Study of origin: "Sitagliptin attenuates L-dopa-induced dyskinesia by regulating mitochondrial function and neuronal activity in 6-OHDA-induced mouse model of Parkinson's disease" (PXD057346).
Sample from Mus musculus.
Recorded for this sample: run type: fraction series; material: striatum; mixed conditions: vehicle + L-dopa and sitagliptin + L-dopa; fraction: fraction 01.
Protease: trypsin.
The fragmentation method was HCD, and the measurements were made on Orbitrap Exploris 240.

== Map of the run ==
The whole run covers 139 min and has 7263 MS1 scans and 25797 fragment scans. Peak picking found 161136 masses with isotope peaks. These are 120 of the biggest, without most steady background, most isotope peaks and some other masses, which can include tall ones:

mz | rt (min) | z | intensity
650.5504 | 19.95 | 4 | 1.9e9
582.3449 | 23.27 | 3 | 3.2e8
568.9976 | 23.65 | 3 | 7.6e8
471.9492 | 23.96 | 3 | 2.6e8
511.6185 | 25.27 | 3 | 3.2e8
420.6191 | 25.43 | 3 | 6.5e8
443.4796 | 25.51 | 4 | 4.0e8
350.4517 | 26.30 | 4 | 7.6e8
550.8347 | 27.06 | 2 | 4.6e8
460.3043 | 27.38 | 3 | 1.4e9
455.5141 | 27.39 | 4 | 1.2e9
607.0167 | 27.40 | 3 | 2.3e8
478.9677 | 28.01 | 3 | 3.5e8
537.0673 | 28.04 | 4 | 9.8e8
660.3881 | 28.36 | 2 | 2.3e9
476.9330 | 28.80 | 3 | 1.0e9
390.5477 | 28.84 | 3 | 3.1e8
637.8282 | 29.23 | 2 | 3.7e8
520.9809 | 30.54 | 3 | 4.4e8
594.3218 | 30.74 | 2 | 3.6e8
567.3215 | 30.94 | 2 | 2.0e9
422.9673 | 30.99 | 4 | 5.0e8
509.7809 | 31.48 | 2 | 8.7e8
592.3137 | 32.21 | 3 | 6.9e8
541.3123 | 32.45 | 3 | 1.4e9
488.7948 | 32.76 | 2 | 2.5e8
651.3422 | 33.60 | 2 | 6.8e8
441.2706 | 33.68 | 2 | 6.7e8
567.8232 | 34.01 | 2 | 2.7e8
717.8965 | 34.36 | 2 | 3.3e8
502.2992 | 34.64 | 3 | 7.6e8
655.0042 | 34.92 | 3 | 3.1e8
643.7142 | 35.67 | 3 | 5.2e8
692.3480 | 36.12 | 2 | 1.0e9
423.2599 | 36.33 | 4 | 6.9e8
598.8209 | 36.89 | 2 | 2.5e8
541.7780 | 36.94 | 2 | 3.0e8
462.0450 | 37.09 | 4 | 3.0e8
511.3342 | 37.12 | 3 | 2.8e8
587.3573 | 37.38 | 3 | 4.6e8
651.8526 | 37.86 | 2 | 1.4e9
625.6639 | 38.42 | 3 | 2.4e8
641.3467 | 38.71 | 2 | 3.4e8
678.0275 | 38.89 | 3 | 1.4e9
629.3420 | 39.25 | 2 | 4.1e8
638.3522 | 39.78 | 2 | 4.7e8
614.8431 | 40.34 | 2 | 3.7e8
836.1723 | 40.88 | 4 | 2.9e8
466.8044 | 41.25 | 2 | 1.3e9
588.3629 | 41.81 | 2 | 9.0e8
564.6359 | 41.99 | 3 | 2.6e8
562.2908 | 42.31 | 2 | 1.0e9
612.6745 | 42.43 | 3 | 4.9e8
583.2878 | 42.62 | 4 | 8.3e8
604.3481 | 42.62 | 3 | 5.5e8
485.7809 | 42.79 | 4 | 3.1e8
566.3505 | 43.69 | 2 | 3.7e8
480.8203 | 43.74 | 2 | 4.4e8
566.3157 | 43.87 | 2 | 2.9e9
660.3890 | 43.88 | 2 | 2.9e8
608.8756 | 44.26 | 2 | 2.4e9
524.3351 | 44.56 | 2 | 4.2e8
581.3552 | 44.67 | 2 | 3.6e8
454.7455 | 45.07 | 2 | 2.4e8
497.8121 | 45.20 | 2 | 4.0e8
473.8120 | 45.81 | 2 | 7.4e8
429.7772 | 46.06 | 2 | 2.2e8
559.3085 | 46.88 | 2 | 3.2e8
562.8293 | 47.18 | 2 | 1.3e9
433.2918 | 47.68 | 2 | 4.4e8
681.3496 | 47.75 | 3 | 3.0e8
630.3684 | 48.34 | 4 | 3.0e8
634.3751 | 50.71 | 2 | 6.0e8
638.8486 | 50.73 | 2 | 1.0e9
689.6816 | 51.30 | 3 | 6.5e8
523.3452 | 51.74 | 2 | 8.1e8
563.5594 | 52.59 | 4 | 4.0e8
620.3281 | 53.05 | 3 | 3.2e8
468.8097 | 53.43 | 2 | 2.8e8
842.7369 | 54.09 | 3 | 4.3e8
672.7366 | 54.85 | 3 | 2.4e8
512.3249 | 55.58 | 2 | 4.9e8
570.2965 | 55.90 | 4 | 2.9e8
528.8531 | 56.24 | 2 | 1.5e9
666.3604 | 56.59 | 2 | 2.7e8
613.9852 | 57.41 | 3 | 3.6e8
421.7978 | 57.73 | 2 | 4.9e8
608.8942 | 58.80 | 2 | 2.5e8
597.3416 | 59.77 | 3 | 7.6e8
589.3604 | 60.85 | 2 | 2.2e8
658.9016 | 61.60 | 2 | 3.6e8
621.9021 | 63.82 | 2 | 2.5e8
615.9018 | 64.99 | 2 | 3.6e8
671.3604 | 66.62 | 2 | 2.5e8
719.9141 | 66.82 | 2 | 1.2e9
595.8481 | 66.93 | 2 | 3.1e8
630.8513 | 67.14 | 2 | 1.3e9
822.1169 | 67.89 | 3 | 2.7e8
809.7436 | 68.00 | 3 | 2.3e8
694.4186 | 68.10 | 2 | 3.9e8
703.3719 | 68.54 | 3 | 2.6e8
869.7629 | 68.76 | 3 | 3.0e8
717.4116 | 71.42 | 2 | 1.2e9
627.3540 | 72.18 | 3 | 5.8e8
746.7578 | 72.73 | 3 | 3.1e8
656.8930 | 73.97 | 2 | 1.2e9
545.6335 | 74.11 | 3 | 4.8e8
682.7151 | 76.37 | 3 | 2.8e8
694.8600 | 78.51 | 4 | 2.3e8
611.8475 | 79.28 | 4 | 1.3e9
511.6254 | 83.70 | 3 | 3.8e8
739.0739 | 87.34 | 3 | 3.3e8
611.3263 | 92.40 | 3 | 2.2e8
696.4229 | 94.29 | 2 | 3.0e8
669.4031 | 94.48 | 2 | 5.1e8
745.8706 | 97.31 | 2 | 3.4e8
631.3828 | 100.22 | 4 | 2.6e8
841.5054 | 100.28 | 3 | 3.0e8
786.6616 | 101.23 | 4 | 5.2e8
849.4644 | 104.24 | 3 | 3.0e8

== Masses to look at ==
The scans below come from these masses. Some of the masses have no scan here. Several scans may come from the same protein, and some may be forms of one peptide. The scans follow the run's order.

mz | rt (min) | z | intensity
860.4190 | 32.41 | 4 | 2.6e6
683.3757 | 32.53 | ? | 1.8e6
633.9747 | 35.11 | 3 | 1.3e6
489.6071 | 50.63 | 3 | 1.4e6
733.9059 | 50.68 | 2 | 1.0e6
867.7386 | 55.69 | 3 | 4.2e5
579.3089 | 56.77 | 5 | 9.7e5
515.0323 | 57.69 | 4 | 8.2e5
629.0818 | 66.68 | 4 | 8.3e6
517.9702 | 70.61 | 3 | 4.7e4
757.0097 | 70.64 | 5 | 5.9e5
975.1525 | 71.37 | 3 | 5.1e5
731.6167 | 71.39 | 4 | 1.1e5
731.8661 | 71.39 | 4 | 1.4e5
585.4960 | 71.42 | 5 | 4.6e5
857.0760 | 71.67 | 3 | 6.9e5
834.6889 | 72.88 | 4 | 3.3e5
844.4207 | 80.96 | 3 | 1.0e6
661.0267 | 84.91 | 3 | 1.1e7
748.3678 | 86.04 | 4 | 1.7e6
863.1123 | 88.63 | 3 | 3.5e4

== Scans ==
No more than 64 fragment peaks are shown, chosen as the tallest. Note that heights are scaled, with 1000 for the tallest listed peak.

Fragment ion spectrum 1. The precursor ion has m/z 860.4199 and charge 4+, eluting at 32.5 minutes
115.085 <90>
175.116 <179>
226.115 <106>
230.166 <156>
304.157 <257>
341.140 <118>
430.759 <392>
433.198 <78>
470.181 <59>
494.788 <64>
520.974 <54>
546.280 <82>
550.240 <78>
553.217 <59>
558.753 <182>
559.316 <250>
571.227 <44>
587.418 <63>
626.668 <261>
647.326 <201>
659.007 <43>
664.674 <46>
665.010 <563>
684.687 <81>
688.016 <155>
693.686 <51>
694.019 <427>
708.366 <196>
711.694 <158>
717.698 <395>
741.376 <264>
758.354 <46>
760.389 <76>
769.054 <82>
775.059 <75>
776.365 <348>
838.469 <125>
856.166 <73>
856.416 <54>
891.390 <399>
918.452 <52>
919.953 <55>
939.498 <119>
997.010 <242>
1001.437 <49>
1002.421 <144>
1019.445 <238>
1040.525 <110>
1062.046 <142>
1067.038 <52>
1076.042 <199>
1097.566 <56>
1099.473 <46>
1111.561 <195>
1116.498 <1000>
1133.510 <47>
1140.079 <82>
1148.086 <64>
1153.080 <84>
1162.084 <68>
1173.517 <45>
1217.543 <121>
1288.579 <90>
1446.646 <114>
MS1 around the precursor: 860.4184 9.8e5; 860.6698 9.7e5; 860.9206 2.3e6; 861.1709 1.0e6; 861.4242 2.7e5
Match: [+229.1629]-K[+229.1629]SADAGSQK[+229.1629]DSDDSAATPQDETIEER - very strong
Source protein: Triple functional domain protein (Trio, Q0KL02)
Matched peaks:
115.085 <90> unknown
175.116 <179> y1
226.115 <106> int(PQ)
230.166 <156> whole tag
304.157 <257> y2
341.140 <118> int(PQD)
430.759 <392> b4++
433.198 <78> y3
470.181 <59> int(PQDE)
494.788 <64> b6++
520.974 <54> b9+++
546.280 <82> y4
550.240 <78> y9-NH3++
553.217 <59> unknown
558.753 <182> y9++
559.316 <250> b10+++
571.227 <44> int(PQDET)
587.418 <63> b1
626.668 <261> b12+++
647.326 <201> y5
659.007 <43> unknown
664.674 <46> unknown
665.010 <563> b13+++
684.687 <81> unknown
688.016 <155> unknown
693.686 <51> unknown
694.019 <427> b14+++
708.366 <196> unknown
711.694 <158> unknown
717.698 <395> b15+++
741.376 <264> b16+++
758.354 <46> y6-H2O
760.389 <76> unknown
769.054 <82> unknown
775.059 <75> b17+++
776.365 <348> y6
838.469 <125> b10++
856.166 <73> precursor-NH3++++
856.416 <54> precursor-NH3++++ isotope
891.390 <399> y7
918.452 <52> unknown
919.953 <55> unknown
939.498 <119> b12++
997.010 <242> b13++
1001.437 <49> y8-H2O
1002.421 <144> y8-NH3
1019.445 <238> y8
1040.525 <110> b14++
1062.046 <142> unknown
1067.038 <52> b15-H2O++
1076.042 <199> b15++
1097.566 <56> unknown
1099.473 <46> y9-NH3
1111.561 <195> b16++
1116.498 <1000> y9
1133.510 <47> unknown
1140.079 <82> unknown
1148.086 <64> unknown
1153.080 <84> b17-H2O++
1162.084 <68> b17++
1173.517 <45> unknown
1217.543 <121> y10
1288.579 <90> y11
1446.646 <114> y13

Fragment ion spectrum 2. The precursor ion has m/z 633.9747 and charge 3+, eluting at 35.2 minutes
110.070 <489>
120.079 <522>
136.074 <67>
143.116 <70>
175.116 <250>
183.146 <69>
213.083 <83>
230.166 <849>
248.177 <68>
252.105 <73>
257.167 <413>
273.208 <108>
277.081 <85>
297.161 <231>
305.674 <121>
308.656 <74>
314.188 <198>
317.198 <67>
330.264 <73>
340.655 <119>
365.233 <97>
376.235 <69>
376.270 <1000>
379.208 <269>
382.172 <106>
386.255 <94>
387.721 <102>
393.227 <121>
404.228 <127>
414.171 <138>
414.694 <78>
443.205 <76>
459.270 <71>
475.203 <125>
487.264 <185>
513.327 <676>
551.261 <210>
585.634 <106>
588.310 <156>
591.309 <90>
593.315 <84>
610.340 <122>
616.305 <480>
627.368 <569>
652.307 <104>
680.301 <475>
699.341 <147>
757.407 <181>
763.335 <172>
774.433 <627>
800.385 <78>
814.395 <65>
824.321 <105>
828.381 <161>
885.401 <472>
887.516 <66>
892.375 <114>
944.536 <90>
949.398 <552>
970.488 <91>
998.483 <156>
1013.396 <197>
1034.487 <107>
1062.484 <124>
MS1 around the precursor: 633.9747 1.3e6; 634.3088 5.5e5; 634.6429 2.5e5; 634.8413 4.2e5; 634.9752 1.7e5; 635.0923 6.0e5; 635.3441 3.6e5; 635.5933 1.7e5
Match: [+229.1629]-SSM[+15.9949]EM[+15.9949]EGIFNHK[+229.1629] - very strong
Source protein: Triple functional domain protein (Trio, Q0KL02)
Matched peaks:
110.070 <489> Imm-H
120.079 <522> Imm-F
136.074 <67> unknown
143.116 <70> unknown
175.116 <250> unknown
183.146 <69> unknown
213.083 <83> unknown
230.166 <849> whole tag
248.177 <68> unknown
252.105 <73> int(NH)
257.167 <413> y2++
273.208 <108> unknown
277.081 <85> int(M[+15.9949]E)
297.161 <231> unknown
305.674 <121> y3-NH3++
308.656 <74> unknown
314.188 <198> y3++
317.198 <67> b1
330.264 <73> unknown
340.655 <119> unknown
365.233 <97> unknown
376.235 <69> a2
376.270 <1000> y1
379.208 <269> y4-NH3++
382.172 <106> unknown
386.255 <94> unknown
387.721 <102> y4++
393.227 <121> unknown
404.228 <127> b2
414.171 <138> unknown
414.694 <78> unknown
443.205 <76> unknown
459.270 <71> unknown
475.203 <125> unknown
487.264 <185> b3-CH4SO
513.327 <676> y2
551.261 <210> b3
585.634 <106> unknown
588.310 <156> unknown
591.309 <90> unknown
593.315 <84> unknown
610.340 <122> y3-NH3
616.305 <480> b4-CH4SO
627.368 <569> y3
652.307 <104> a4
680.301 <475> b4
699.341 <147> unknown
757.407 <181> y4-NH3
763.335 <172> b5-CH4SO
774.433 <627> y4
800.385 <78> unknown
814.395 <65> unknown
824.321 <105> unknown
828.381 <161> unknown
885.401 <472> unknown
887.516 <66> y5
892.375 <114> b6-CH4SO
944.536 <90> y6
949.398 <552> b7-CH4SO
970.488 <91> unknown
998.483 <156> unknown
1013.396 <197> b7
1034.487 <107> unknown
1062.484 <124> b8-CH4SO

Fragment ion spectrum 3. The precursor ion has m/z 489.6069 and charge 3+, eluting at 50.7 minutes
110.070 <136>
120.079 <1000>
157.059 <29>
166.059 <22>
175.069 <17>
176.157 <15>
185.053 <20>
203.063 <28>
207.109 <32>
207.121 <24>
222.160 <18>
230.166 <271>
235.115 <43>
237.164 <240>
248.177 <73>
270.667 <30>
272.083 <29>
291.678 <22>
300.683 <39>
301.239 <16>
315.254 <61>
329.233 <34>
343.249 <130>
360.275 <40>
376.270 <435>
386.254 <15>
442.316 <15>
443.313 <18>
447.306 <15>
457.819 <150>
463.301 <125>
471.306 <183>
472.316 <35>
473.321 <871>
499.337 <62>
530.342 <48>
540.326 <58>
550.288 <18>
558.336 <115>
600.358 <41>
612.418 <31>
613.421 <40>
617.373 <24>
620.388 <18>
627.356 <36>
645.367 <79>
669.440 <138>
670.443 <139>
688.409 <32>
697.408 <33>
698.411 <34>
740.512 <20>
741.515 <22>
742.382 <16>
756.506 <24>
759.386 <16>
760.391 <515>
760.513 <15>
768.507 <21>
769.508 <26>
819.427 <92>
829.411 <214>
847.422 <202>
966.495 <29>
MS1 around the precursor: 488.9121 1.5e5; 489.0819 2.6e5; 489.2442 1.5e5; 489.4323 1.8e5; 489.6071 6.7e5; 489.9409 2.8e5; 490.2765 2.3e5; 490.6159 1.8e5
Match: [+229.1629]-IQSSDSFPK[+229.1629] - very strong
Source protein: Triple functional domain protein (Trio, Q0KL02)
Matched peaks:
110.070 <136> unknown
120.079 <1000> Imm-F
157.059 <29> int(SS-H2O)
166.059 <22> unknown
175.069 <17> int(SS)
176.157 <15> unknown
185.053 <20> int(SD-H2O)
203.063 <28> int(SD)
207.109 <32> unknown
207.121 <24> unknown
222.160 <18> unknown
230.166 <271> whole tag
235.115 <43> unknown
237.164 <240> y2++
248.177 <73> unknown
270.667 <30> unknown
272.083 <29> unknown
291.678 <22> unknown
300.683 <39> unknown
301.239 <16> unknown
315.254 <61> a1
329.233 <34> unknown
343.249 <130> b1
360.275 <40> unknown
376.270 <435> y1
386.254 <15> unknown
442.316 <15> unknown
443.313 <18> a2
447.306 <15> unknown
457.819 <150> unknown
463.301 <125> unknown
471.306 <183> b2
472.316 <35> unknown
473.321 <871> y2
499.337 <62> unknown
530.342 <48> a3
540.326 <58> b3-H2O
550.288 <18> unknown
558.336 <115> b3
600.358 <41> unknown
612.418 <31> unknown
613.421 <40> unknown
617.373 <24> a4
620.388 <18> y3
627.356 <36> b4-H2O
645.367 <79> b4
669.440 <138> unknown
670.443 <139> unknown
688.409 <32> unknown
697.408 <33> unknown
698.411 <34> unknown
740.512 <20> unknown
741.515 <22> unknown
742.382 <16> b5-H2O
756.506 <24> unknown
759.386 <16> unknown
760.391 <515> b5
760.513 <15> unknown
768.507 <21> unknown
769.508 <26> unknown
819.427 <92> a6
829.411 <214> b6-H2O
847.422 <202> b6
966.495 <29> unknown

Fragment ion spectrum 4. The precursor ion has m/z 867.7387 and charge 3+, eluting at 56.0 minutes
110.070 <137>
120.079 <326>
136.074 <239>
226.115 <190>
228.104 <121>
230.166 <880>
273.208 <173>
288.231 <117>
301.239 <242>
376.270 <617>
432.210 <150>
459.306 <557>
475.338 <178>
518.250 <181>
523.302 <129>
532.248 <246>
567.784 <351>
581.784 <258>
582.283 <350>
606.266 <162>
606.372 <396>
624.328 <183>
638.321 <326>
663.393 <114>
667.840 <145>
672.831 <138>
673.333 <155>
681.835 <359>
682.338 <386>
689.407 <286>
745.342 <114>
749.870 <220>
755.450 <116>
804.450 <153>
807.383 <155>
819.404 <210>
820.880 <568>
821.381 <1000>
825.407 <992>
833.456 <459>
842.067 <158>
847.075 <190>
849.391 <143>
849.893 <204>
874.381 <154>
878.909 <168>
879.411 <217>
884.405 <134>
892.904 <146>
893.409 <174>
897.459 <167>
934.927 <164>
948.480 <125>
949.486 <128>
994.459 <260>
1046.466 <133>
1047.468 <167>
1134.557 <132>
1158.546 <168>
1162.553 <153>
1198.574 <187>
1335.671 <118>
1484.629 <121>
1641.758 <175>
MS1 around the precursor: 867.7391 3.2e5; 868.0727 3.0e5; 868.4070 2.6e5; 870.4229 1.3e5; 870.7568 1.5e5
Match: [+229.1629]-SC[+57.0215]EREATVLSYDGSM[+15.9949]FM[+15.9949]K[+229.1629] - very strong
Source protein: Neurexin-1 (Nrxn1, Q9CS84)
Matched peaks:
110.070 <137> unknown
120.079 <326> Imm-F
136.074 <239> Imm-Y
226.115 <190> unknown
228.104 <121> unknown
230.166 <880> whole tag
273.208 <173> unknown
288.231 <117> unknown
301.239 <242> unknown
376.270 <617> y1
432.210 <150> unknown
459.306 <557> y2-CH4SO
475.338 <178> unknown
518.250 <181> unknown
523.302 <129> y2
532.248 <246> b7++
567.784 <351> unknown
581.784 <258> b8++
582.283 <350> b8++ isotope
606.266 <162> b3
606.372 <396> y3-CH4SO
624.328 <183> unknown
638.321 <326> b9++
663.393 <114> unknown
667.840 <145> unknown
672.831 <138> b10-H2O++
673.333 <155> b10-H2O++ isotope
681.835 <359> b10++
682.338 <386> b10++ isotope
689.407 <286> unknown
745.342 <114> b4-NH3
749.870 <220> unknown
755.450 <116> unknown
804.450 <153> unknown
807.383 <155> unknown
819.404 <210> unknown
820.880 <568> b12++
821.381 <1000> b12++ isotope
825.407 <992> unknown
833.456 <459> unknown
842.067 <158> unknown
847.075 <190> unknown
849.391 <143> b13++
849.893 <204> b13++ isotope
874.381 <154> b5-NH3
878.909 <168> unknown
879.411 <217> unknown
884.405 <134> unknown
892.904 <146> b14++
893.409 <174> b14++ isotope
897.459 <167> y6-CH4SO
934.927 <164> unknown
948.480 <125> unknown
949.486 <128> unknown
994.459 <260> unknown
1046.466 <133> b7-NH3
1047.468 <167> b7-NH3 isotope
1134.557 <132> a8
1158.546 <168> unknown
1162.553 <153> b8
1198.574 <187> unknown
1335.671 <118> unknown
1484.629 <121> unknown
1641.758 <175> unknown

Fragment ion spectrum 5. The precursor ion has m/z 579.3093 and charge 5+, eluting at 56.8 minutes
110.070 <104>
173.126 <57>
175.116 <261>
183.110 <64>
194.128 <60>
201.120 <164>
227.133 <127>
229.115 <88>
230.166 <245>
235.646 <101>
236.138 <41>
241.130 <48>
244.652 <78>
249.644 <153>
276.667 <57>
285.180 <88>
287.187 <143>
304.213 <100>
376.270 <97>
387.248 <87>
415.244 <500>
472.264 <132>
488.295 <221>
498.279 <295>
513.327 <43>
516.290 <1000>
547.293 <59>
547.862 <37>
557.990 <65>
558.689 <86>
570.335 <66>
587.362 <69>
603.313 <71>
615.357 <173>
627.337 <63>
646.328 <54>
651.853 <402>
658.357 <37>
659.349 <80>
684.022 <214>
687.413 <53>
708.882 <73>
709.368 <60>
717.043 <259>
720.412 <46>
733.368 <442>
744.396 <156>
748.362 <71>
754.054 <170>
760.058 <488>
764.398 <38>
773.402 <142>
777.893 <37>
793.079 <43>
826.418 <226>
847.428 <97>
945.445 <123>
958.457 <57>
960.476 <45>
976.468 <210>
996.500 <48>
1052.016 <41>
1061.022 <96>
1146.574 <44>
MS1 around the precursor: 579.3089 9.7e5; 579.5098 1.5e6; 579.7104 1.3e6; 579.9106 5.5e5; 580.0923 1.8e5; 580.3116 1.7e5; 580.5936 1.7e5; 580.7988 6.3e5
Match: [+229.1629]-GQTVEVLERPHDK[+229.1629]PDWC[+57.0215]LVR - very strong
Source protein: Triple functional domain protein (Trio, Q0KL02)
Matched peaks:
110.070 <104> Imm-H
173.126 <57> int(TV-CO)
175.116 <261> y1
183.110 <64> int(TV-H2O)
194.128 <60> unknown
201.120 <164> int(TV)
227.133 <127> unknown
229.115 <88> int(VE)
230.166 <245> whole tag
235.646 <101> unknown
236.138 <41> unknown
241.130 <48> unknown
244.652 <78> unknown
249.644 <153> unknown
276.667 <57> unknown
285.180 <88> unknown
287.187 <143> b1
304.213 <100> unknown
376.270 <97> unknown
387.248 <87> a2
415.244 <500> b2
472.264 <132> unknown
488.295 <221> a3
498.279 <295> b3-H2O
513.327 <43> unknown
516.290 <1000> b3
547.293 <59> y4
547.862 <37> unknown
557.990 <65> unknown
558.689 <86> unknown
570.335 <66> int(DK[+229.1629]P)
587.362 <69> a4
603.313 <71> y12+++
615.357 <173> b4
627.337 <63> unknown
646.328 <54> y13+++
651.853 <402> y8++
658.357 <37> unknown
659.349 <80> unknown
684.022 <214> y14+++
687.413 <53> unknown
708.882 <73> unknown
709.368 <60> y9++
717.043 <259> y15+++
720.412 <46> unknown
733.368 <442> y5
744.396 <156> b5
748.362 <71> unknown
754.054 <170> unknown
760.058 <488> y16+++
764.398 <38> unknown
773.402 <142> unknown
777.893 <37> y10++
793.079 <43> y17+++
826.418 <226> y11++
847.428 <97> unknown
945.445 <123> y7
958.457 <57> unknown
960.476 <45> y13-NH3++
976.468 <210> unknown
996.500 <48> unknown
1052.016 <41> unknown
1061.022 <96> unknown
1146.574 <44> unknown

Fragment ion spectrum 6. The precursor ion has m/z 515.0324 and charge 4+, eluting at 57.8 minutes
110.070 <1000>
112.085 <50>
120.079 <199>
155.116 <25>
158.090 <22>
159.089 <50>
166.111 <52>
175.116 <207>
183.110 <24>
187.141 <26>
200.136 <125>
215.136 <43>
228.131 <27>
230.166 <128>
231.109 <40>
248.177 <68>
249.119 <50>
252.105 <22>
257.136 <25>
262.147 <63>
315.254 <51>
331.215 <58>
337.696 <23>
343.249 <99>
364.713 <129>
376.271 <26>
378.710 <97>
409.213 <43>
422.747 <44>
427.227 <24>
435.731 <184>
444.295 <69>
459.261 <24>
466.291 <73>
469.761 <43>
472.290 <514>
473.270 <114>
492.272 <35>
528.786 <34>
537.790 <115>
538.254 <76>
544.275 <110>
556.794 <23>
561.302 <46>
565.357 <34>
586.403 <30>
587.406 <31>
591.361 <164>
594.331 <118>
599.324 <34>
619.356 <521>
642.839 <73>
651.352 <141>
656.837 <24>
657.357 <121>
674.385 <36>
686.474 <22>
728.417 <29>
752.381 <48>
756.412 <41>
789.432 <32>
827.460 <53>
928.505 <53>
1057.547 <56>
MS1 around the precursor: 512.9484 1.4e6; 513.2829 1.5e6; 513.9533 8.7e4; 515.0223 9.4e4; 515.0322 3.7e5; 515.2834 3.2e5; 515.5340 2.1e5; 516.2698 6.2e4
Match: [+229.1629]-LEFHNIETGIITERR - very strong
Source protein: Neurexin-1 (Nrxn1, Q9CS84)
Matched peaks:
110.070 <1000> Imm-H
112.085 <50> Imm-R-NH3
120.079 <199> Imm-F
155.116 <25> unknown
158.090 <22> y1-NH3
159.089 <50> unknown
166.111 <52> y2++
175.116 <207> y1
183.110 <24> unknown
187.141 <26> int(IT-CO)
200.136 <125> int(NI-CO)
215.136 <43> int(IT)
228.131 <27> int(NI)
230.166 <128> whole tag
231.109 <40> unknown
248.177 <68> unknown
249.119 <50> unknown
252.105 <22> int(HN)
257.136 <25> unknown
262.147 <63> unknown
315.254 <51> a1
331.215 <58> y2
337.696 <23> y5++
343.249 <99> b1
364.713 <129> unknown
376.271 <26> unknown
378.710 <97> b4++
409.213 <43> unknown
422.747 <44> y7++
427.227 <24> unknown
435.731 <184> b5++
444.295 <69> a2
459.261 <24> unknown
466.291 <73> unknown
469.761 <43> unknown
472.290 <514> b2
473.270 <114> y8++
492.272 <35> b6++
528.786 <34> y9-H2O++
537.790 <115> y9++
538.254 <76> unknown
544.275 <110> y4-NH3
556.794 <23> b7++
561.302 <46> y4
565.357 <34> unknown
586.403 <30> unknown
587.406 <31> unknown
591.361 <164> a3
594.331 <118> y10++
599.324 <34> unknown
619.356 <521> b3
642.839 <73> y11-NH3++
651.352 <141> y11++
656.837 <24> unknown
657.357 <121> y5-NH3
674.385 <36> y5
686.474 <22> unknown
728.417 <29> a4
752.381 <48> unknown
756.412 <41> b4
789.432 <32> unknown
827.460 <53> y7-NH3
928.505 <53> y8-NH3
1057.547 <56> y9-NH3

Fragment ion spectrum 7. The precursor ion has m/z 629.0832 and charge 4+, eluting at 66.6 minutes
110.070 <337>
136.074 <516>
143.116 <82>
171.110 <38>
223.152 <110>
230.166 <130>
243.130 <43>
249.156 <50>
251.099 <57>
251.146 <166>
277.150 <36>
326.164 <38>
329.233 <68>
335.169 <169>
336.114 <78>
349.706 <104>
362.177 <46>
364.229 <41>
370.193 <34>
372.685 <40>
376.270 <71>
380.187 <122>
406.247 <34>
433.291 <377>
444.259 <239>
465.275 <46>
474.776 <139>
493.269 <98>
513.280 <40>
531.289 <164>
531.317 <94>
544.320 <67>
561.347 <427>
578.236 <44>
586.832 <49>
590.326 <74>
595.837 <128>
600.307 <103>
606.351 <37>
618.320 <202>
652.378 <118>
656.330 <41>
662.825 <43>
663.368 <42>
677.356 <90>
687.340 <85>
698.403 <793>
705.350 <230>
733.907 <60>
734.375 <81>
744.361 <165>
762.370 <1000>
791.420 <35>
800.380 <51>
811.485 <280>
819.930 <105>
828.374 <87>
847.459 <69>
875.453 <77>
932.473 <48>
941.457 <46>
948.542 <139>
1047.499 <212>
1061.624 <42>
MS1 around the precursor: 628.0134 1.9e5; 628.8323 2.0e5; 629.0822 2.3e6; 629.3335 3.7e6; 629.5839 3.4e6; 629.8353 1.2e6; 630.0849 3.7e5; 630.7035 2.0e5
Match: [+229.1629]-VDSSSGLGDYLELHIHQGK[+229.1629] - very strong
Source protein: Neurexin-1 (Nrxn1, Q9CS84)
Matched peaks:
110.070 <337> Imm-H
136.074 <516> Imm-Y
143.116 <82> int(GL-CO)
171.110 <38> int(GL)
223.152 <110> int(LH-CO)
230.166 <130> whole tag
243.130 <43> int(LE)
249.156 <50> int(YL-CO)
251.099 <57> unknown
251.146 <166> int(LH)
277.150 <36> int(YL)
326.164 <38> unknown
329.233 <68> b1
335.169 <169> unknown
336.114 <78> int(GDY)
349.706 <104> y4++
362.177 <46> int(ELH-H2O)
364.229 <41> int(LHI)
370.193 <34> unknown
372.685 <40> unknown
376.270 <71> y1
380.187 <122> int(ELH)
406.247 <34> y5++
433.291 <377> y2
444.259 <239> b2
465.275 <46> unknown
474.776 <139> y6++
493.269 <98> int(LELH)
513.280 <40> b3-H2O
531.289 <164> b3
531.317 <94> y7++
544.320 <67> y3-NH3
561.347 <427> y3
578.236 <44> unknown
586.832 <49> y8-H2O++
590.326 <74> a4
595.837 <128> y8++
600.307 <103> b4-H2O
606.351 <37> unknown
618.320 <202> b4
652.378 <118> y9++
656.330 <41> unknown
662.825 <43> unknown
663.368 <42> unknown
677.356 <90> a5
687.340 <85> b5-H2O
698.403 <793> y4
705.350 <230> b5
733.907 <60> y10++
734.375 <81> a6
744.361 <165> b6-H2O
762.370 <1000> b6
791.420 <35> y11++
800.380 <51> unknown
811.485 <280> y5
819.930 <105> y12++
828.374 <87> unknown
847.459 <69> a7
875.453 <77> b7
932.473 <48> b8
941.457 <46> unknown
948.542 <139> y6
1047.499 <212> b9
1061.624 <42> y7

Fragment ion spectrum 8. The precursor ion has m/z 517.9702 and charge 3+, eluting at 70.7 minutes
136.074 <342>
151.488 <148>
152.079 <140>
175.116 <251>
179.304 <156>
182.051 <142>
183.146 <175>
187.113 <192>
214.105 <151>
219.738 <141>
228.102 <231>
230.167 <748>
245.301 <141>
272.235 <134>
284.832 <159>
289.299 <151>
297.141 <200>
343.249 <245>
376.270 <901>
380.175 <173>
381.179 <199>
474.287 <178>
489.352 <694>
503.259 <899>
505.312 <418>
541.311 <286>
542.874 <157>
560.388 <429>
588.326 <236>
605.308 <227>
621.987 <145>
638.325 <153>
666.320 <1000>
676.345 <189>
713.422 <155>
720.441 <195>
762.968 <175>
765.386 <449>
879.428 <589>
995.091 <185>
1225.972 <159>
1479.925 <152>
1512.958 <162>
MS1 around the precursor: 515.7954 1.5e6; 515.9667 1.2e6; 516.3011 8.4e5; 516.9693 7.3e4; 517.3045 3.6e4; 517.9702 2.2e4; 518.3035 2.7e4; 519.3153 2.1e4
Match: [+229.1629]-SADYVNLALK[+229.1629] - very strong
Source protein: Neurexin-1 (Nrxn1, Q9CS84) (or a close relative)
Matched peaks:
136.074 <342> Imm-Y
151.488 <148> unknown
152.079 <140> unknown
175.116 <251> unknown
179.304 <156> unknown
182.051 <142> unknown
183.146 <175> unknown
187.113 <192> unknown
214.105 <151> unknown
219.738 <141> unknown
228.102 <231> unknown
230.167 <748> whole tag
245.301 <141> unknown
272.235 <134> unknown
284.832 <159> unknown
289.299 <151> unknown
297.141 <200> unknown
343.249 <245> unknown
376.270 <901> y1
380.175 <173> unknown
381.179 <199> unknown
474.287 <178> unknown
489.352 <694> y2
503.259 <899> b3
505.312 <418> unknown
541.311 <286> unknown
542.874 <157> unknown
560.388 <429> y3
588.326 <236> unknown
605.308 <227> unknown
621.987 <145> unknown
638.325 <153> a4
666.320 <1000> b4
676.345 <189> unknown
713.422 <155> unknown
720.441 <195> unknown
762.968 <175> unknown
765.386 <449> b5
879.428 <589> b6
995.091 <185> unknown
1225.972 <159> unknown
1479.925 <152> unknown
1512.958 <162> unknown

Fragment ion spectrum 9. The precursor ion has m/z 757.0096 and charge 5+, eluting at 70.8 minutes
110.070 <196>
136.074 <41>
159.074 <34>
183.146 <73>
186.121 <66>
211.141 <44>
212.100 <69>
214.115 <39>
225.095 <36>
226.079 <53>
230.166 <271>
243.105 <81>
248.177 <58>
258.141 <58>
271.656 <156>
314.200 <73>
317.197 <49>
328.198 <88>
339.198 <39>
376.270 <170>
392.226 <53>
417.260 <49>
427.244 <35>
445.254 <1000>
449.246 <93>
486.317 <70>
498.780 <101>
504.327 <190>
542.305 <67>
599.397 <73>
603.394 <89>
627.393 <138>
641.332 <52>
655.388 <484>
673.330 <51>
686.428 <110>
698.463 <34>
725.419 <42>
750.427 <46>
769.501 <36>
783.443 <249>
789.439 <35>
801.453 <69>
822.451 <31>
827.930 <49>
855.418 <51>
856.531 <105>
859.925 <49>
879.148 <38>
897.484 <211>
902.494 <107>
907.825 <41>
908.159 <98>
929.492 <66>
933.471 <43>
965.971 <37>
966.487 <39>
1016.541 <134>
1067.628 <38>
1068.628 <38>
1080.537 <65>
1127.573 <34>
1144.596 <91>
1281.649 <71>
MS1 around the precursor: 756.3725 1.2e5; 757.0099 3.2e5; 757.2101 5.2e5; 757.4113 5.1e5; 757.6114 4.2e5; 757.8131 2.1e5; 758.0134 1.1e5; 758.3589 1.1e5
Match: [+229.1629]-SQPLQNVSAVLQK[+229.1629]PNPLYHQNTDM[+15.9949]VQK[+229.1629] - very strong
Source protein: Clathrin interactor 1 (Clint1, Q5SUH6)
Matched peaks:
110.070 <196> Imm-H
136.074 <41> Imm-Y
159.074 <34> int(SA)
183.146 <73> int(PL-CO)
186.121 <66> int(NV-CO)
211.141 <44> int(PL)
212.100 <69> int(PN)
214.115 <39> int(NV)
225.095 <36> unknown
226.079 <53> unknown
230.166 <271> whole tag
243.105 <81> int(QN)
248.177 <58> unknown
258.141 <58> int(VSA)
271.656 <156> unknown
314.200 <73> unknown
317.197 <49> b1
328.198 <88> unknown
339.198 <39> int(QPL)
376.270 <170> y1
392.226 <53> unknown
417.260 <49> a2
427.244 <35> b2-H2O
445.254 <1000> b2
449.246 <93> unknown
486.317 <70> y2-H2O
498.780 <101> unknown
504.327 <190> y2
542.305 <67> b3
599.397 <73> int(LQK[+229.1629])
603.394 <89> y3
627.393 <138> a4
641.332 <52> y9-CH4SO++
655.388 <484> b4
673.330 <51> y9++
686.428 <110> y4-CH4SO
698.463 <34> int(VLQK[+229.1629])
725.419 <42> unknown
750.427 <46> y4
769.501 <36> unknown
783.443 <249> b5
789.439 <35> unknown
801.453 <69> y5-CH4SO
822.451 <31> unknown
827.930 <49> y12-CH4SO++
855.418 <51> unknown
856.531 <105> unknown
859.925 <49> y12++
879.148 <38> unknown
897.484 <211> b6
902.494 <107> y6-CH4SO
907.825 <41> unknown
908.159 <98> unknown
929.492 <66> unknown
933.471 <43> unknown
965.971 <37> unknown
966.487 <39> unknown
1016.541 <134> y7-CH4SO
1067.628 <38> unknown
1068.628 <38> unknown
1080.537 <65> y7
1127.573 <34> unknown
1144.596 <91> y8-CH4SO
1281.649 <71> y9-CH4SO

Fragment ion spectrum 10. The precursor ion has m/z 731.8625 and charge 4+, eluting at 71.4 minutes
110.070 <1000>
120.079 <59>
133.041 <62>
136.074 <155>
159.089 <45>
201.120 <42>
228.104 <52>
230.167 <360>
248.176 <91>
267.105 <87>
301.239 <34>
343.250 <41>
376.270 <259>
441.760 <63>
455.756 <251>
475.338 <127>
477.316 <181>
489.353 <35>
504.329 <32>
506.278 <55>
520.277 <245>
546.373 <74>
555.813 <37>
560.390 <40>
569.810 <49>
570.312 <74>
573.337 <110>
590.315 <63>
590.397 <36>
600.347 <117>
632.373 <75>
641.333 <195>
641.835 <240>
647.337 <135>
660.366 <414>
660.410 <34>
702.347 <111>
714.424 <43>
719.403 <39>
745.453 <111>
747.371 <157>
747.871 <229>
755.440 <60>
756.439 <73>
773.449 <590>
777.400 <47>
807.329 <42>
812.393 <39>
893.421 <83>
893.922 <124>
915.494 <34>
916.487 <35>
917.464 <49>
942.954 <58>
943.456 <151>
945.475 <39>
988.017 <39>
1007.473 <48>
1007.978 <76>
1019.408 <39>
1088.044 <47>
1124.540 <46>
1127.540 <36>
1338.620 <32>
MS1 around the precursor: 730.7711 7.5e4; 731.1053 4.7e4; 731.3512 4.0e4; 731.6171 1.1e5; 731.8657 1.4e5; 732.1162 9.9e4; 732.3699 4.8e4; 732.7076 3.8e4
Match: [+229.1629]-LTESLHEVYEPDWYGREDVK[+229.1629] selected as M+1 - moderate
Source protein: Amphiphysin (Amph, Q7TQF7), if the peptide is right
Matched peaks:
110.070 <1000> Imm-H
120.079 <59> unknown
133.041 <62> unknown
136.074 <155> Imm-Y
159.089 <45> Imm-W
201.120 <42> int(SL)
228.104 <52> unknown
230.167 <360> whole tag
248.176 <91> unknown
267.105 <87> int(HE)
301.239 <34> unknown
343.250 <41> b1
376.270 <259> y1
441.760 <63> unknown
455.756 <251> b6++
475.338 <127> y2
477.316 <181> unknown
489.353 <35> unknown
504.329 <32> unknown
506.278 <55> unknown
520.277 <245> b7++
546.373 <74> unknown
555.813 <37> unknown
560.390 <40> unknown
569.810 <49> b8++
570.312 <74> b8++ isotope
573.337 <110> b3
590.315 <63> unknown
590.397 <36> unknown
600.347 <117> unknown
632.373 <75> a4
641.333 <195> y8++
641.835 <240> y8++ isotope
647.337 <135> unknown
660.366 <414> b4
660.410 <34> unknown
702.347 <111> unknown
714.424 <43> unknown
719.403 <39> y4
745.453 <111> a5
747.371 <157> y10++
747.871 <229> y10++ isotope
755.440 <60> b5-H2O
756.439 <73> b5-H2O isotope
773.449 <590> b5
777.400 <47> unknown
807.329 <42> unknown
812.393 <39> unknown
893.421 <83> y12++
893.922 <124> y12++ isotope
915.494 <34> y6-NH3
916.487 <35> unknown
917.464 <49> unknown
942.954 <58> y13++
943.456 <151> y13++ isotope
945.475 <39> unknown
988.017 <39> unknown
1007.473 <48> y14++
1007.978 <76> y14++ isotope
1019.408 <39> unknown
1088.044 <47> unknown
1124.540 <46> unknown
1127.540 <36> unknown
1338.620 <32> unknown

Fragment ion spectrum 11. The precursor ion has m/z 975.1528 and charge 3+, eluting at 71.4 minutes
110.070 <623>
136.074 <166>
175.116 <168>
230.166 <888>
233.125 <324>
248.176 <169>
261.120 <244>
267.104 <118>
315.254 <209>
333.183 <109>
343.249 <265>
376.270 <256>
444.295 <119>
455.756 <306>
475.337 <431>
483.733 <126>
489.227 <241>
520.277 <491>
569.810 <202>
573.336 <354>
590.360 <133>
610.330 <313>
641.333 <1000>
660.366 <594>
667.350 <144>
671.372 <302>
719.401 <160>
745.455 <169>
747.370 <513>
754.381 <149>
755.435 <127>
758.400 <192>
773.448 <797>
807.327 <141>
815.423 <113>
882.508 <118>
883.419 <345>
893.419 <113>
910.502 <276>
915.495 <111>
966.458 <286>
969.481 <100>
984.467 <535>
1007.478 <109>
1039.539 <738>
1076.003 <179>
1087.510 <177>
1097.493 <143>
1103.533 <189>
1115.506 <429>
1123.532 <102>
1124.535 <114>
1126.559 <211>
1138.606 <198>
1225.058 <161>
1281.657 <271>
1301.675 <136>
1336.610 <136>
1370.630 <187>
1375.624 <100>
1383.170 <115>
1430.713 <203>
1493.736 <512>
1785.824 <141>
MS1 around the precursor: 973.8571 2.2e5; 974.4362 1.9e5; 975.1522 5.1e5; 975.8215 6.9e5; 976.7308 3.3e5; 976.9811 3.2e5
Match: [+229.1629]-LTESLHEVYEPDWYGREDVK[+229.1629] - very strong
Source protein: Amphiphysin (Amph, Q7TQF7)
Matched peaks:
110.070 <623> Imm-H
136.074 <166> Imm-Y
175.116 <168> unknown
230.166 <888> whole tag
233.125 <324> unknown
248.176 <169> unknown
261.120 <244> unknown
267.104 <118> int(HE)
315.254 <209> a1
333.183 <109> unknown
343.249 <265> b1
376.270 <256> y1
444.295 <119> b2
455.756 <306> b6++
475.337 <431> y2
483.733 <126> unknown
489.227 <241> int(VYEP)
520.277 <491> b7++
569.810 <202> b8++
573.336 <354> b3
590.360 <133> y3
610.330 <313> unknown
641.333 <1000> y8++
660.366 <594> b4
667.350 <144> unknown
671.372 <302> unknown
719.401 <160> y4
745.455 <169> a5
747.370 <513> y10++
754.381 <149> unknown
755.435 <127> b5-H2O
758.400 <192> unknown
773.448 <797> b5
807.327 <141> unknown
815.423 <113> unknown
882.508 <118> a6
883.419 <345> unknown
893.419 <113> y12++
910.502 <276> b6
915.495 <111> y6-NH3
966.458 <286> unknown
969.481 <100> precursor-NH3+++
984.467 <535> unknown
1007.478 <109> y14++
1039.539 <738> b7
1076.003 <179> y15++
1087.510 <177> unknown
1097.493 <143> unknown
1103.533 <189> unknown
1115.506 <429> unknown
1123.532 <102> y16-H2O++
1124.535 <114> unknown
1126.559 <211> unknown
1138.606 <198> b8
1225.058 <161> b18++
1281.657 <271> y8
1301.675 <136> b9
1336.610 <136> unknown
1370.630 <187> unknown
1375.624 <100> unknown
1383.170 <115> unknown
1430.713 <203> b10
1493.736 <512> y10
1785.824 <141> y12

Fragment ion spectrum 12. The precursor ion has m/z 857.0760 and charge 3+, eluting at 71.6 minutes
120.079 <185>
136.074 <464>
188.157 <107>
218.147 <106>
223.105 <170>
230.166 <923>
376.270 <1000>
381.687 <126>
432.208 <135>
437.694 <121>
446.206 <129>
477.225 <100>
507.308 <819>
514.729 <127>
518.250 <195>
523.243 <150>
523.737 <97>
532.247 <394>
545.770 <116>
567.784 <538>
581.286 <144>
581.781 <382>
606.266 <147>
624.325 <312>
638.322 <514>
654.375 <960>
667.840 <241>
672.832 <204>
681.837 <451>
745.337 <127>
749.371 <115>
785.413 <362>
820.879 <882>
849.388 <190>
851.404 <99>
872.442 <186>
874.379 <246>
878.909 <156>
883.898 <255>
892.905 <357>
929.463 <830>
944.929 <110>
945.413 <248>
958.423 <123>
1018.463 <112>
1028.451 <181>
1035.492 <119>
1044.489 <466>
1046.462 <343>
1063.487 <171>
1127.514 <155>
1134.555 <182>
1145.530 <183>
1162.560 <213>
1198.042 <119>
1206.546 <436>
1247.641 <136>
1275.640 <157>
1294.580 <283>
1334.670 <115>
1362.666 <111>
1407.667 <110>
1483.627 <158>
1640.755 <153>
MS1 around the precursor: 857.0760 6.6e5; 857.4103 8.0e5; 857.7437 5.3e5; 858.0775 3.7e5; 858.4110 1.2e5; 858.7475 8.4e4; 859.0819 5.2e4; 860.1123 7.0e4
Compared with scan 4, the neutral mass is about 31.99 Da lighter. The peaks in common include scan 4's b8, b8++, b9++, b10++, b12++, b13++, b14++ and y1.
Match: [+229.1629]-SC[+57.0215]EREATVLSYDGSMFMK[+229.1629] - very strong
Source protein: Neurexin-1 (Nrxn1, Q9CS84)
Matched peaks:
120.079 <185> Imm-F
136.074 <464> Imm-Y
188.157 <107> unknown
218.147 <106> unknown
223.105 <170> unknown
230.166 <923> whole tag
376.270 <1000> y1
381.687 <126> b4++
432.208 <135> unknown
437.694 <121> b5-NH3++
446.206 <129> b5++
477.225 <100> b2
507.308 <819> y2
514.729 <127> unknown
518.250 <195> unknown
523.243 <150> b7-H2O++
523.737 <97> b7-NH3++
532.247 <394> b7++
545.770 <116> unknown
567.784 <538> unknown
581.286 <144> unknown
581.781 <382> b8++
606.266 <147> b3
624.325 <312> unknown
638.322 <514> b9++
654.375 <960> y3
667.840 <241> unknown
672.832 <204> b10-H2O++
681.837 <451> b10++
745.337 <127> b4-NH3
749.371 <115> unknown
785.413 <362> y4
820.879 <882> b12++
849.388 <190> b13++
851.404 <99> precursor-NH3+++
872.442 <186> y5
874.379 <246> b5-NH3
878.909 <156> unknown
883.898 <255> b14-H2O++
892.905 <357> b14++
929.463 <830> y6
944.929 <110> unknown
945.413 <248> b6-NH3
958.423 <123> b15++
1018.463 <112> unknown
1028.451 <181> unknown
1035.492 <119> a7
1044.489 <466> y7
1046.462 <343> b7-NH3
1063.487 <171> b7
1127.514 <155> unknown
1134.555 <182> a8
1145.530 <183> b8-NH3
1162.560 <213> b8
1198.042 <119> unknown
1206.546 <436> unknown
1247.641 <136> a9
1275.640 <157> b9
1294.580 <283> y9
1334.670 <115> a10
1362.666 <111> b10
1407.667 <110> y10
1483.627 <158> unknown
1640.755 <153> b12

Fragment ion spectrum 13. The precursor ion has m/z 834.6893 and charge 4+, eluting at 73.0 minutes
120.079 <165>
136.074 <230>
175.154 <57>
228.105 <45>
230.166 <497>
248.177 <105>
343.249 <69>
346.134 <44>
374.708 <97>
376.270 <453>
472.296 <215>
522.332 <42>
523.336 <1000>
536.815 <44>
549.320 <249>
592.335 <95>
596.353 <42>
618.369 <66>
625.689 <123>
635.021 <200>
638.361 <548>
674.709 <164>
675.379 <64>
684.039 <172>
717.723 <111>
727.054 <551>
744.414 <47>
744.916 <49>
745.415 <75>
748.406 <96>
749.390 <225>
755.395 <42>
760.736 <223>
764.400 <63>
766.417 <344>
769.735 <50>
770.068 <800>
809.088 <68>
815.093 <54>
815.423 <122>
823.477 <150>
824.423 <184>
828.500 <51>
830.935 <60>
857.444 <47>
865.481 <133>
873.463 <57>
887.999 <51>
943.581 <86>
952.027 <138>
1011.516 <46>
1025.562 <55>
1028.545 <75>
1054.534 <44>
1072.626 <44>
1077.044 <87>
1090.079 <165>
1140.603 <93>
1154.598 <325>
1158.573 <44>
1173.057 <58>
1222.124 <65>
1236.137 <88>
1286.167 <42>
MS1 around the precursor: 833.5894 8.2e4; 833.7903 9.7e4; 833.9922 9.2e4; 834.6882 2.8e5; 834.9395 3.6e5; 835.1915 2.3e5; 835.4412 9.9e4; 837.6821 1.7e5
Match: [+229.1629]-LGK[+229.1629]ADETK[+229.1629]DEQFEEYVQN[+0.9840]FK[+229.1629] - very strong
Source protein: Amphiphysin (Amph, Q7TQF7)
Matched peaks:
120.079 <165> Imm-F
136.074 <230> Imm-Y
175.154 <57> unknown
228.105 <45> unknown
230.166 <497> whole tag
248.177 <105> unknown
343.249 <69> b1
346.134 <44> unknown
374.708 <97> unknown
376.270 <453> y1
472.296 <215> b5++
522.332 <42> unknown
523.336 <1000> y2
536.815 <44> b6++
549.320 <249> b9+++
592.335 <95> b10+++
596.353 <42> unknown
618.369 <66> unknown
625.689 <123> unknown
635.021 <200> b11+++
638.361 <548> y3
674.709 <164> unknown
675.379 <64> unknown
684.039 <172> b12+++
717.723 <111> unknown
727.054 <551> b13+++
744.414 <47> unknown
744.916 <49> unknown
745.415 <75> unknown
748.406 <96> y4-H2O
749.390 <225> y4-NH3
755.395 <42> unknown
760.736 <223> unknown
764.400 <63> unknown
766.417 <344> y4
769.735 <50> unknown
770.068 <800> b14+++
809.088 <68> unknown
815.093 <54> unknown
815.423 <122> unknown
823.477 <150> b9++
824.423 <184> b15+++
828.500 <51> unknown
830.935 <60> unknown
857.444 <47> b16+++
865.481 <133> y5
873.463 <57> unknown
887.999 <51> b10++
943.581 <86> b5
952.027 <138> b11++
1011.516 <46> y6-NH3
1025.562 <55> b12++
1028.545 <75> y6
1054.534 <44> unknown
1072.626 <44> b6
1077.044 <87> unknown
1090.079 <165> b13++
1140.603 <93> unknown
1154.598 <325> b14++
1158.573 <44> unknown
1173.057 <58> unknown
1222.124 <65> unknown
1236.137 <88> b15++
1286.167 <42> unknown

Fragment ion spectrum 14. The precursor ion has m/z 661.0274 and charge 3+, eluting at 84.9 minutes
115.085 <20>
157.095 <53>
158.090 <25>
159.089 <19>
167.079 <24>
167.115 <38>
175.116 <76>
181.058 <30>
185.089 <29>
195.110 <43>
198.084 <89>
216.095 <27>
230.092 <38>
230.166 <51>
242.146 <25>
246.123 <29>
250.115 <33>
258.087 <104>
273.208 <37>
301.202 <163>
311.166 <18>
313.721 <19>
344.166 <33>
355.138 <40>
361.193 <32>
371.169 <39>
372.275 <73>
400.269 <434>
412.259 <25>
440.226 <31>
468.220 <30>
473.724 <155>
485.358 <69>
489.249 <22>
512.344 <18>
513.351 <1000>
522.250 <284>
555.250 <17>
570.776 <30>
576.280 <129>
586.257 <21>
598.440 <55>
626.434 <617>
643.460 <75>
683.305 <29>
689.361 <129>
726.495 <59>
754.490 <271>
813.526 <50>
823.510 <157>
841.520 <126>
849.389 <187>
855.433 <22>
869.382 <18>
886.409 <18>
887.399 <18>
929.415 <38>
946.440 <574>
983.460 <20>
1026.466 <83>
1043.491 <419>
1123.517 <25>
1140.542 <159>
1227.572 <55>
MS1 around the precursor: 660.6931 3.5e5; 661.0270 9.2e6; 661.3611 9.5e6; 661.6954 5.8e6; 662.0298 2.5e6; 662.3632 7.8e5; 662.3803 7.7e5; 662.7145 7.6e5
Match: [+229.1629]-AVLLQSPPPC[+57.0215]ISQWR - very strong
Source protein: UMP-CMP kinase 2, mitochondrial (Cmpk2, Q3U5Q7)
Matched peaks:
115.085 <20> unknown
157.095 <53> int(SP-CO)
158.090 <25> y1-NH3
159.089 <19> Imm-W
167.079 <24> int(SP-H2O)
167.115 <38> int(PP-CO)
175.116 <76> y1
181.058 <30> unknown
185.089 <29> int(SP)
195.110 <43> int(PP)
198.084 <89> int(QS-H2O)
216.095 <27> int(QS)
230.092 <38> int(PC[+57.0215]-CO)
230.166 <51> whole tag
242.146 <25> int(LQ)
246.123 <29> unknown
250.115 <33> unknown
258.087 <104> int(PC[+57.0215])
273.208 <37> a1
301.202 <163> b1
311.166 <18> unknown
313.721 <19> unknown
344.166 <33> y2-NH3
355.138 <40> int(PPC[+57.0215])
361.193 <32> y2
371.169 <39> int(PC[+57.0215]I)
372.275 <73> a2
400.269 <434> b2
412.259 <25> unknown
440.226 <31> unknown
468.220 <30> int(PPC[+57.0215]I)
473.724 <155> y7++
485.358 <69> a3
489.249 <22> y3
512.344 <18> unknown
513.351 <1000> b3
522.250 <284> y8++
555.250 <17> int(PPC[+57.0215]IS)
570.776 <30> y9++
576.280 <129> y4
586.257 <21> int(PC[+57.0215]ISQ)
598.440 <55> a4
626.434 <617> b4
643.460 <75> unknown
683.305 <29> int(PPC[+57.0215]ISQ)
689.361 <129> y5
726.495 <59> a5
754.490 <271> b5
813.526 <50> a6
823.510 <157> b6-H2O
841.520 <126> b6
849.389 <187> y6
855.433 <22> unknown
869.382 <18> unknown
886.409 <18> unknown
887.399 <18> unknown
929.415 <38> y7-NH3
946.440 <574> y7
983.460 <20> unknown
1026.466 <83> y8-NH3
1043.491 <419> y8
1123.517 <25> y9-NH3
1140.542 <159> y9
1227.572 <55> y10

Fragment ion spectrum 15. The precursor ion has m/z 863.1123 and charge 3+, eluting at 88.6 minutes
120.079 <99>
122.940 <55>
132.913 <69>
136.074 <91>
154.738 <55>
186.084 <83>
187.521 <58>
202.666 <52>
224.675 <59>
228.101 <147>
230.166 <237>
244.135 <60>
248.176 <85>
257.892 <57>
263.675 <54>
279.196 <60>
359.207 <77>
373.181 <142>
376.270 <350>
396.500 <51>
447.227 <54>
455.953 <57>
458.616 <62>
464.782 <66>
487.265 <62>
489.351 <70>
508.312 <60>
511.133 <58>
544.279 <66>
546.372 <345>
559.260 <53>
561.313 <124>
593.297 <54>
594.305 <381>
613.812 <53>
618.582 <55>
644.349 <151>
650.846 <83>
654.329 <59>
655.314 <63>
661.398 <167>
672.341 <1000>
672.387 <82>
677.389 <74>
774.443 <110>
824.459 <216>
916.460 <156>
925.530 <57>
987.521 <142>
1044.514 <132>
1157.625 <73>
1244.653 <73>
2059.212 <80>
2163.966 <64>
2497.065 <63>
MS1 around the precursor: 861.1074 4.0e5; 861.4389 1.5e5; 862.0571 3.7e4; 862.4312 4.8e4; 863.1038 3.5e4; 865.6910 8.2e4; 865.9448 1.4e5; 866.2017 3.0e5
Match: [+229.1629]-EQGQPFQGQLSGLYYN[+0.9840]GLK[+229.1629] selected as M+1 - strong
Source protein: Neurexin-1 (Nrxn1, Q9CS84)
Matched peaks:
120.079 <99> Imm-F
122.940 <55> unknown
132.913 <69> unknown
136.074 <91> Imm-Y
154.738 <55> unknown
186.084 <83> int(QG)
187.521 <58> unknown
202.666 <52> unknown
224.675 <59> unknown
228.101 <147> unknown
230.166 <237> whole tag
244.135 <60> unknown
248.176 <85> unknown
257.892 <57> unknown
263.675 <54> unknown
279.196 <60> unknown
359.207 <77> b1
373.181 <142> int(QPF)
376.270 <350> y1
396.500 <51> unknown
447.227 <54> unknown
455.953 <57> unknown
458.616 <62> unknown
464.782 <66> unknown
487.265 <62> b2
489.351 <70> y2
508.312 <60> unknown
511.133 <58> unknown
544.279 <66> b3
546.372 <345> y3
559.260 <53> unknown
561.313 <124> unknown
593.297 <54> unknown
594.305 <381> unknown
613.812 <53> unknown
618.582 <55> unknown
644.349 <151> a4
650.846 <83> unknown
654.329 <59> b4-H2O
655.314 <63> b4-NH3
661.398 <167> y4
672.341 <1000> b4
672.387 <82> unknown
677.389 <74> unknown
774.443 <110> unknown
824.459 <216> y5
916.460 <156> b6
925.530 <57> unknown
987.521 <142> y6
1044.514 <132> b7
1157.625 <73> y8
1244.653 <73> y9
2059.212 <80> unknown
2163.966 <64> unknown
2497.065 <63> unknown

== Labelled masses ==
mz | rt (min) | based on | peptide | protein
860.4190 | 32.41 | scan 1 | [+229.1629]-K[+229.1629]SADAGSQK[+229.1629]DSDDSAATPQDETIEER | Trio
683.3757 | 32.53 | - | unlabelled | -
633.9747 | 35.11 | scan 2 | [+229.1629]-SSM[+15.9949]EM[+15.9949]EGIFNHK[+229.1629] | Trio
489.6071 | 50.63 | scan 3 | [+229.1629]-IQSSDSFPK[+229.1629] | Trio
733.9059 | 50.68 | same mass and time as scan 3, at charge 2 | [+229.1629]-IQSSDSFPK[+229.1629] | Trio
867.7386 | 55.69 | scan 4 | [+229.1629]-SC[+57.0215]EREATVLSYDGSM[+15.9949]FM[+15.9949]K[+229.1629] | Nrxn1
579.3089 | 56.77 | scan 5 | [+229.1629]-GQTVEVLERPHDK[+229.1629]PDWC[+57.0215]LVR | Trio
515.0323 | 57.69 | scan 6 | [+229.1629]-LEFHNIETGIITERR | Nrxn1
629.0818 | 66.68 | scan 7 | [+229.1629]-VDSSSGLGDYLELHIHQGK[+229.1629] | Nrxn1
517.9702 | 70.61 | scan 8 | [+229.1629]-SADYVNLALK[+229.1629] | Nrxn1 (or a close relative)
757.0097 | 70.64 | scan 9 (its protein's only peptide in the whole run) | [+229.1629]-SQPLQNVSAVLQK[+229.1629]PNPLYHQNTDM[+15.9949]VQK[+229.1629] | Clint1 (rests on one peptide)
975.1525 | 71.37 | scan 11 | [+229.1629]-LTESLHEVYEPDWYGREDVK[+229.1629] | Amph
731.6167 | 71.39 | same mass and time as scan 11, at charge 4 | [+229.1629]-LTESLHEVYEPDWYGREDVK[+229.1629] | Amph
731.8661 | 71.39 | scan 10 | [+229.1629]-LTESLHEVYEPDWYGREDVK[+229.1629] selected as M+1 (uncertain) | Amph, if the peptide is right
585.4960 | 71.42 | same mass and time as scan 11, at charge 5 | [+229.1629]-LTESLHEVYEPDWYGREDVK[+229.1629] | Amph
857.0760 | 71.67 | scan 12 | [+229.1629]-SC[+57.0215]EREATVLSYDGSMFMK[+229.1629] | Nrxn1
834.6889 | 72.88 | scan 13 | [+229.1629]-LGK[+229.1629]ADETK[+229.1629]DEQFEEYVQN[+0.9840]FK[+229.1629] | Amph
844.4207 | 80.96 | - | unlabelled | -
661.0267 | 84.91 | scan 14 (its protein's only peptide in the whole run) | [+229.1629]-AVLLQSPPPC[+57.0215]ISQWR | Cmpk2 (rests on one peptide)
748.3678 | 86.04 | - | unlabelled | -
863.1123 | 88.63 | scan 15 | [+229.1629]-EQGQPFQGQLSGLYYN[+0.9840]GLK[+229.1629] selected as M+1 | Nrxn1

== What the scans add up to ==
- Scans 1, 2, 3 and 5: 4 peptides of Triple functional domain protein (Trio, Q0KL02). These scans cover residues 286-294, 1680-1699, 1723-1734 and 1808-1833 of its 3102 residues.
- Scans 4, 6, 7, 8, 12 and 15: 5 peptides of Neurexin-1 (Nrxn1, Q9CS84). These scans cover residues 327-336, 718-735, 849-863, 1175-1193 and 1295-1313 of its 1514 residues. 1 of the peptides could also come from a close relative.
- Scans 11 and 13: 2 peptides of Amphiphysin (Amph, Q7TQF7). These scans cover residues 28-47 and 77-96 of its 686 residues. Scan 10 may belong here too.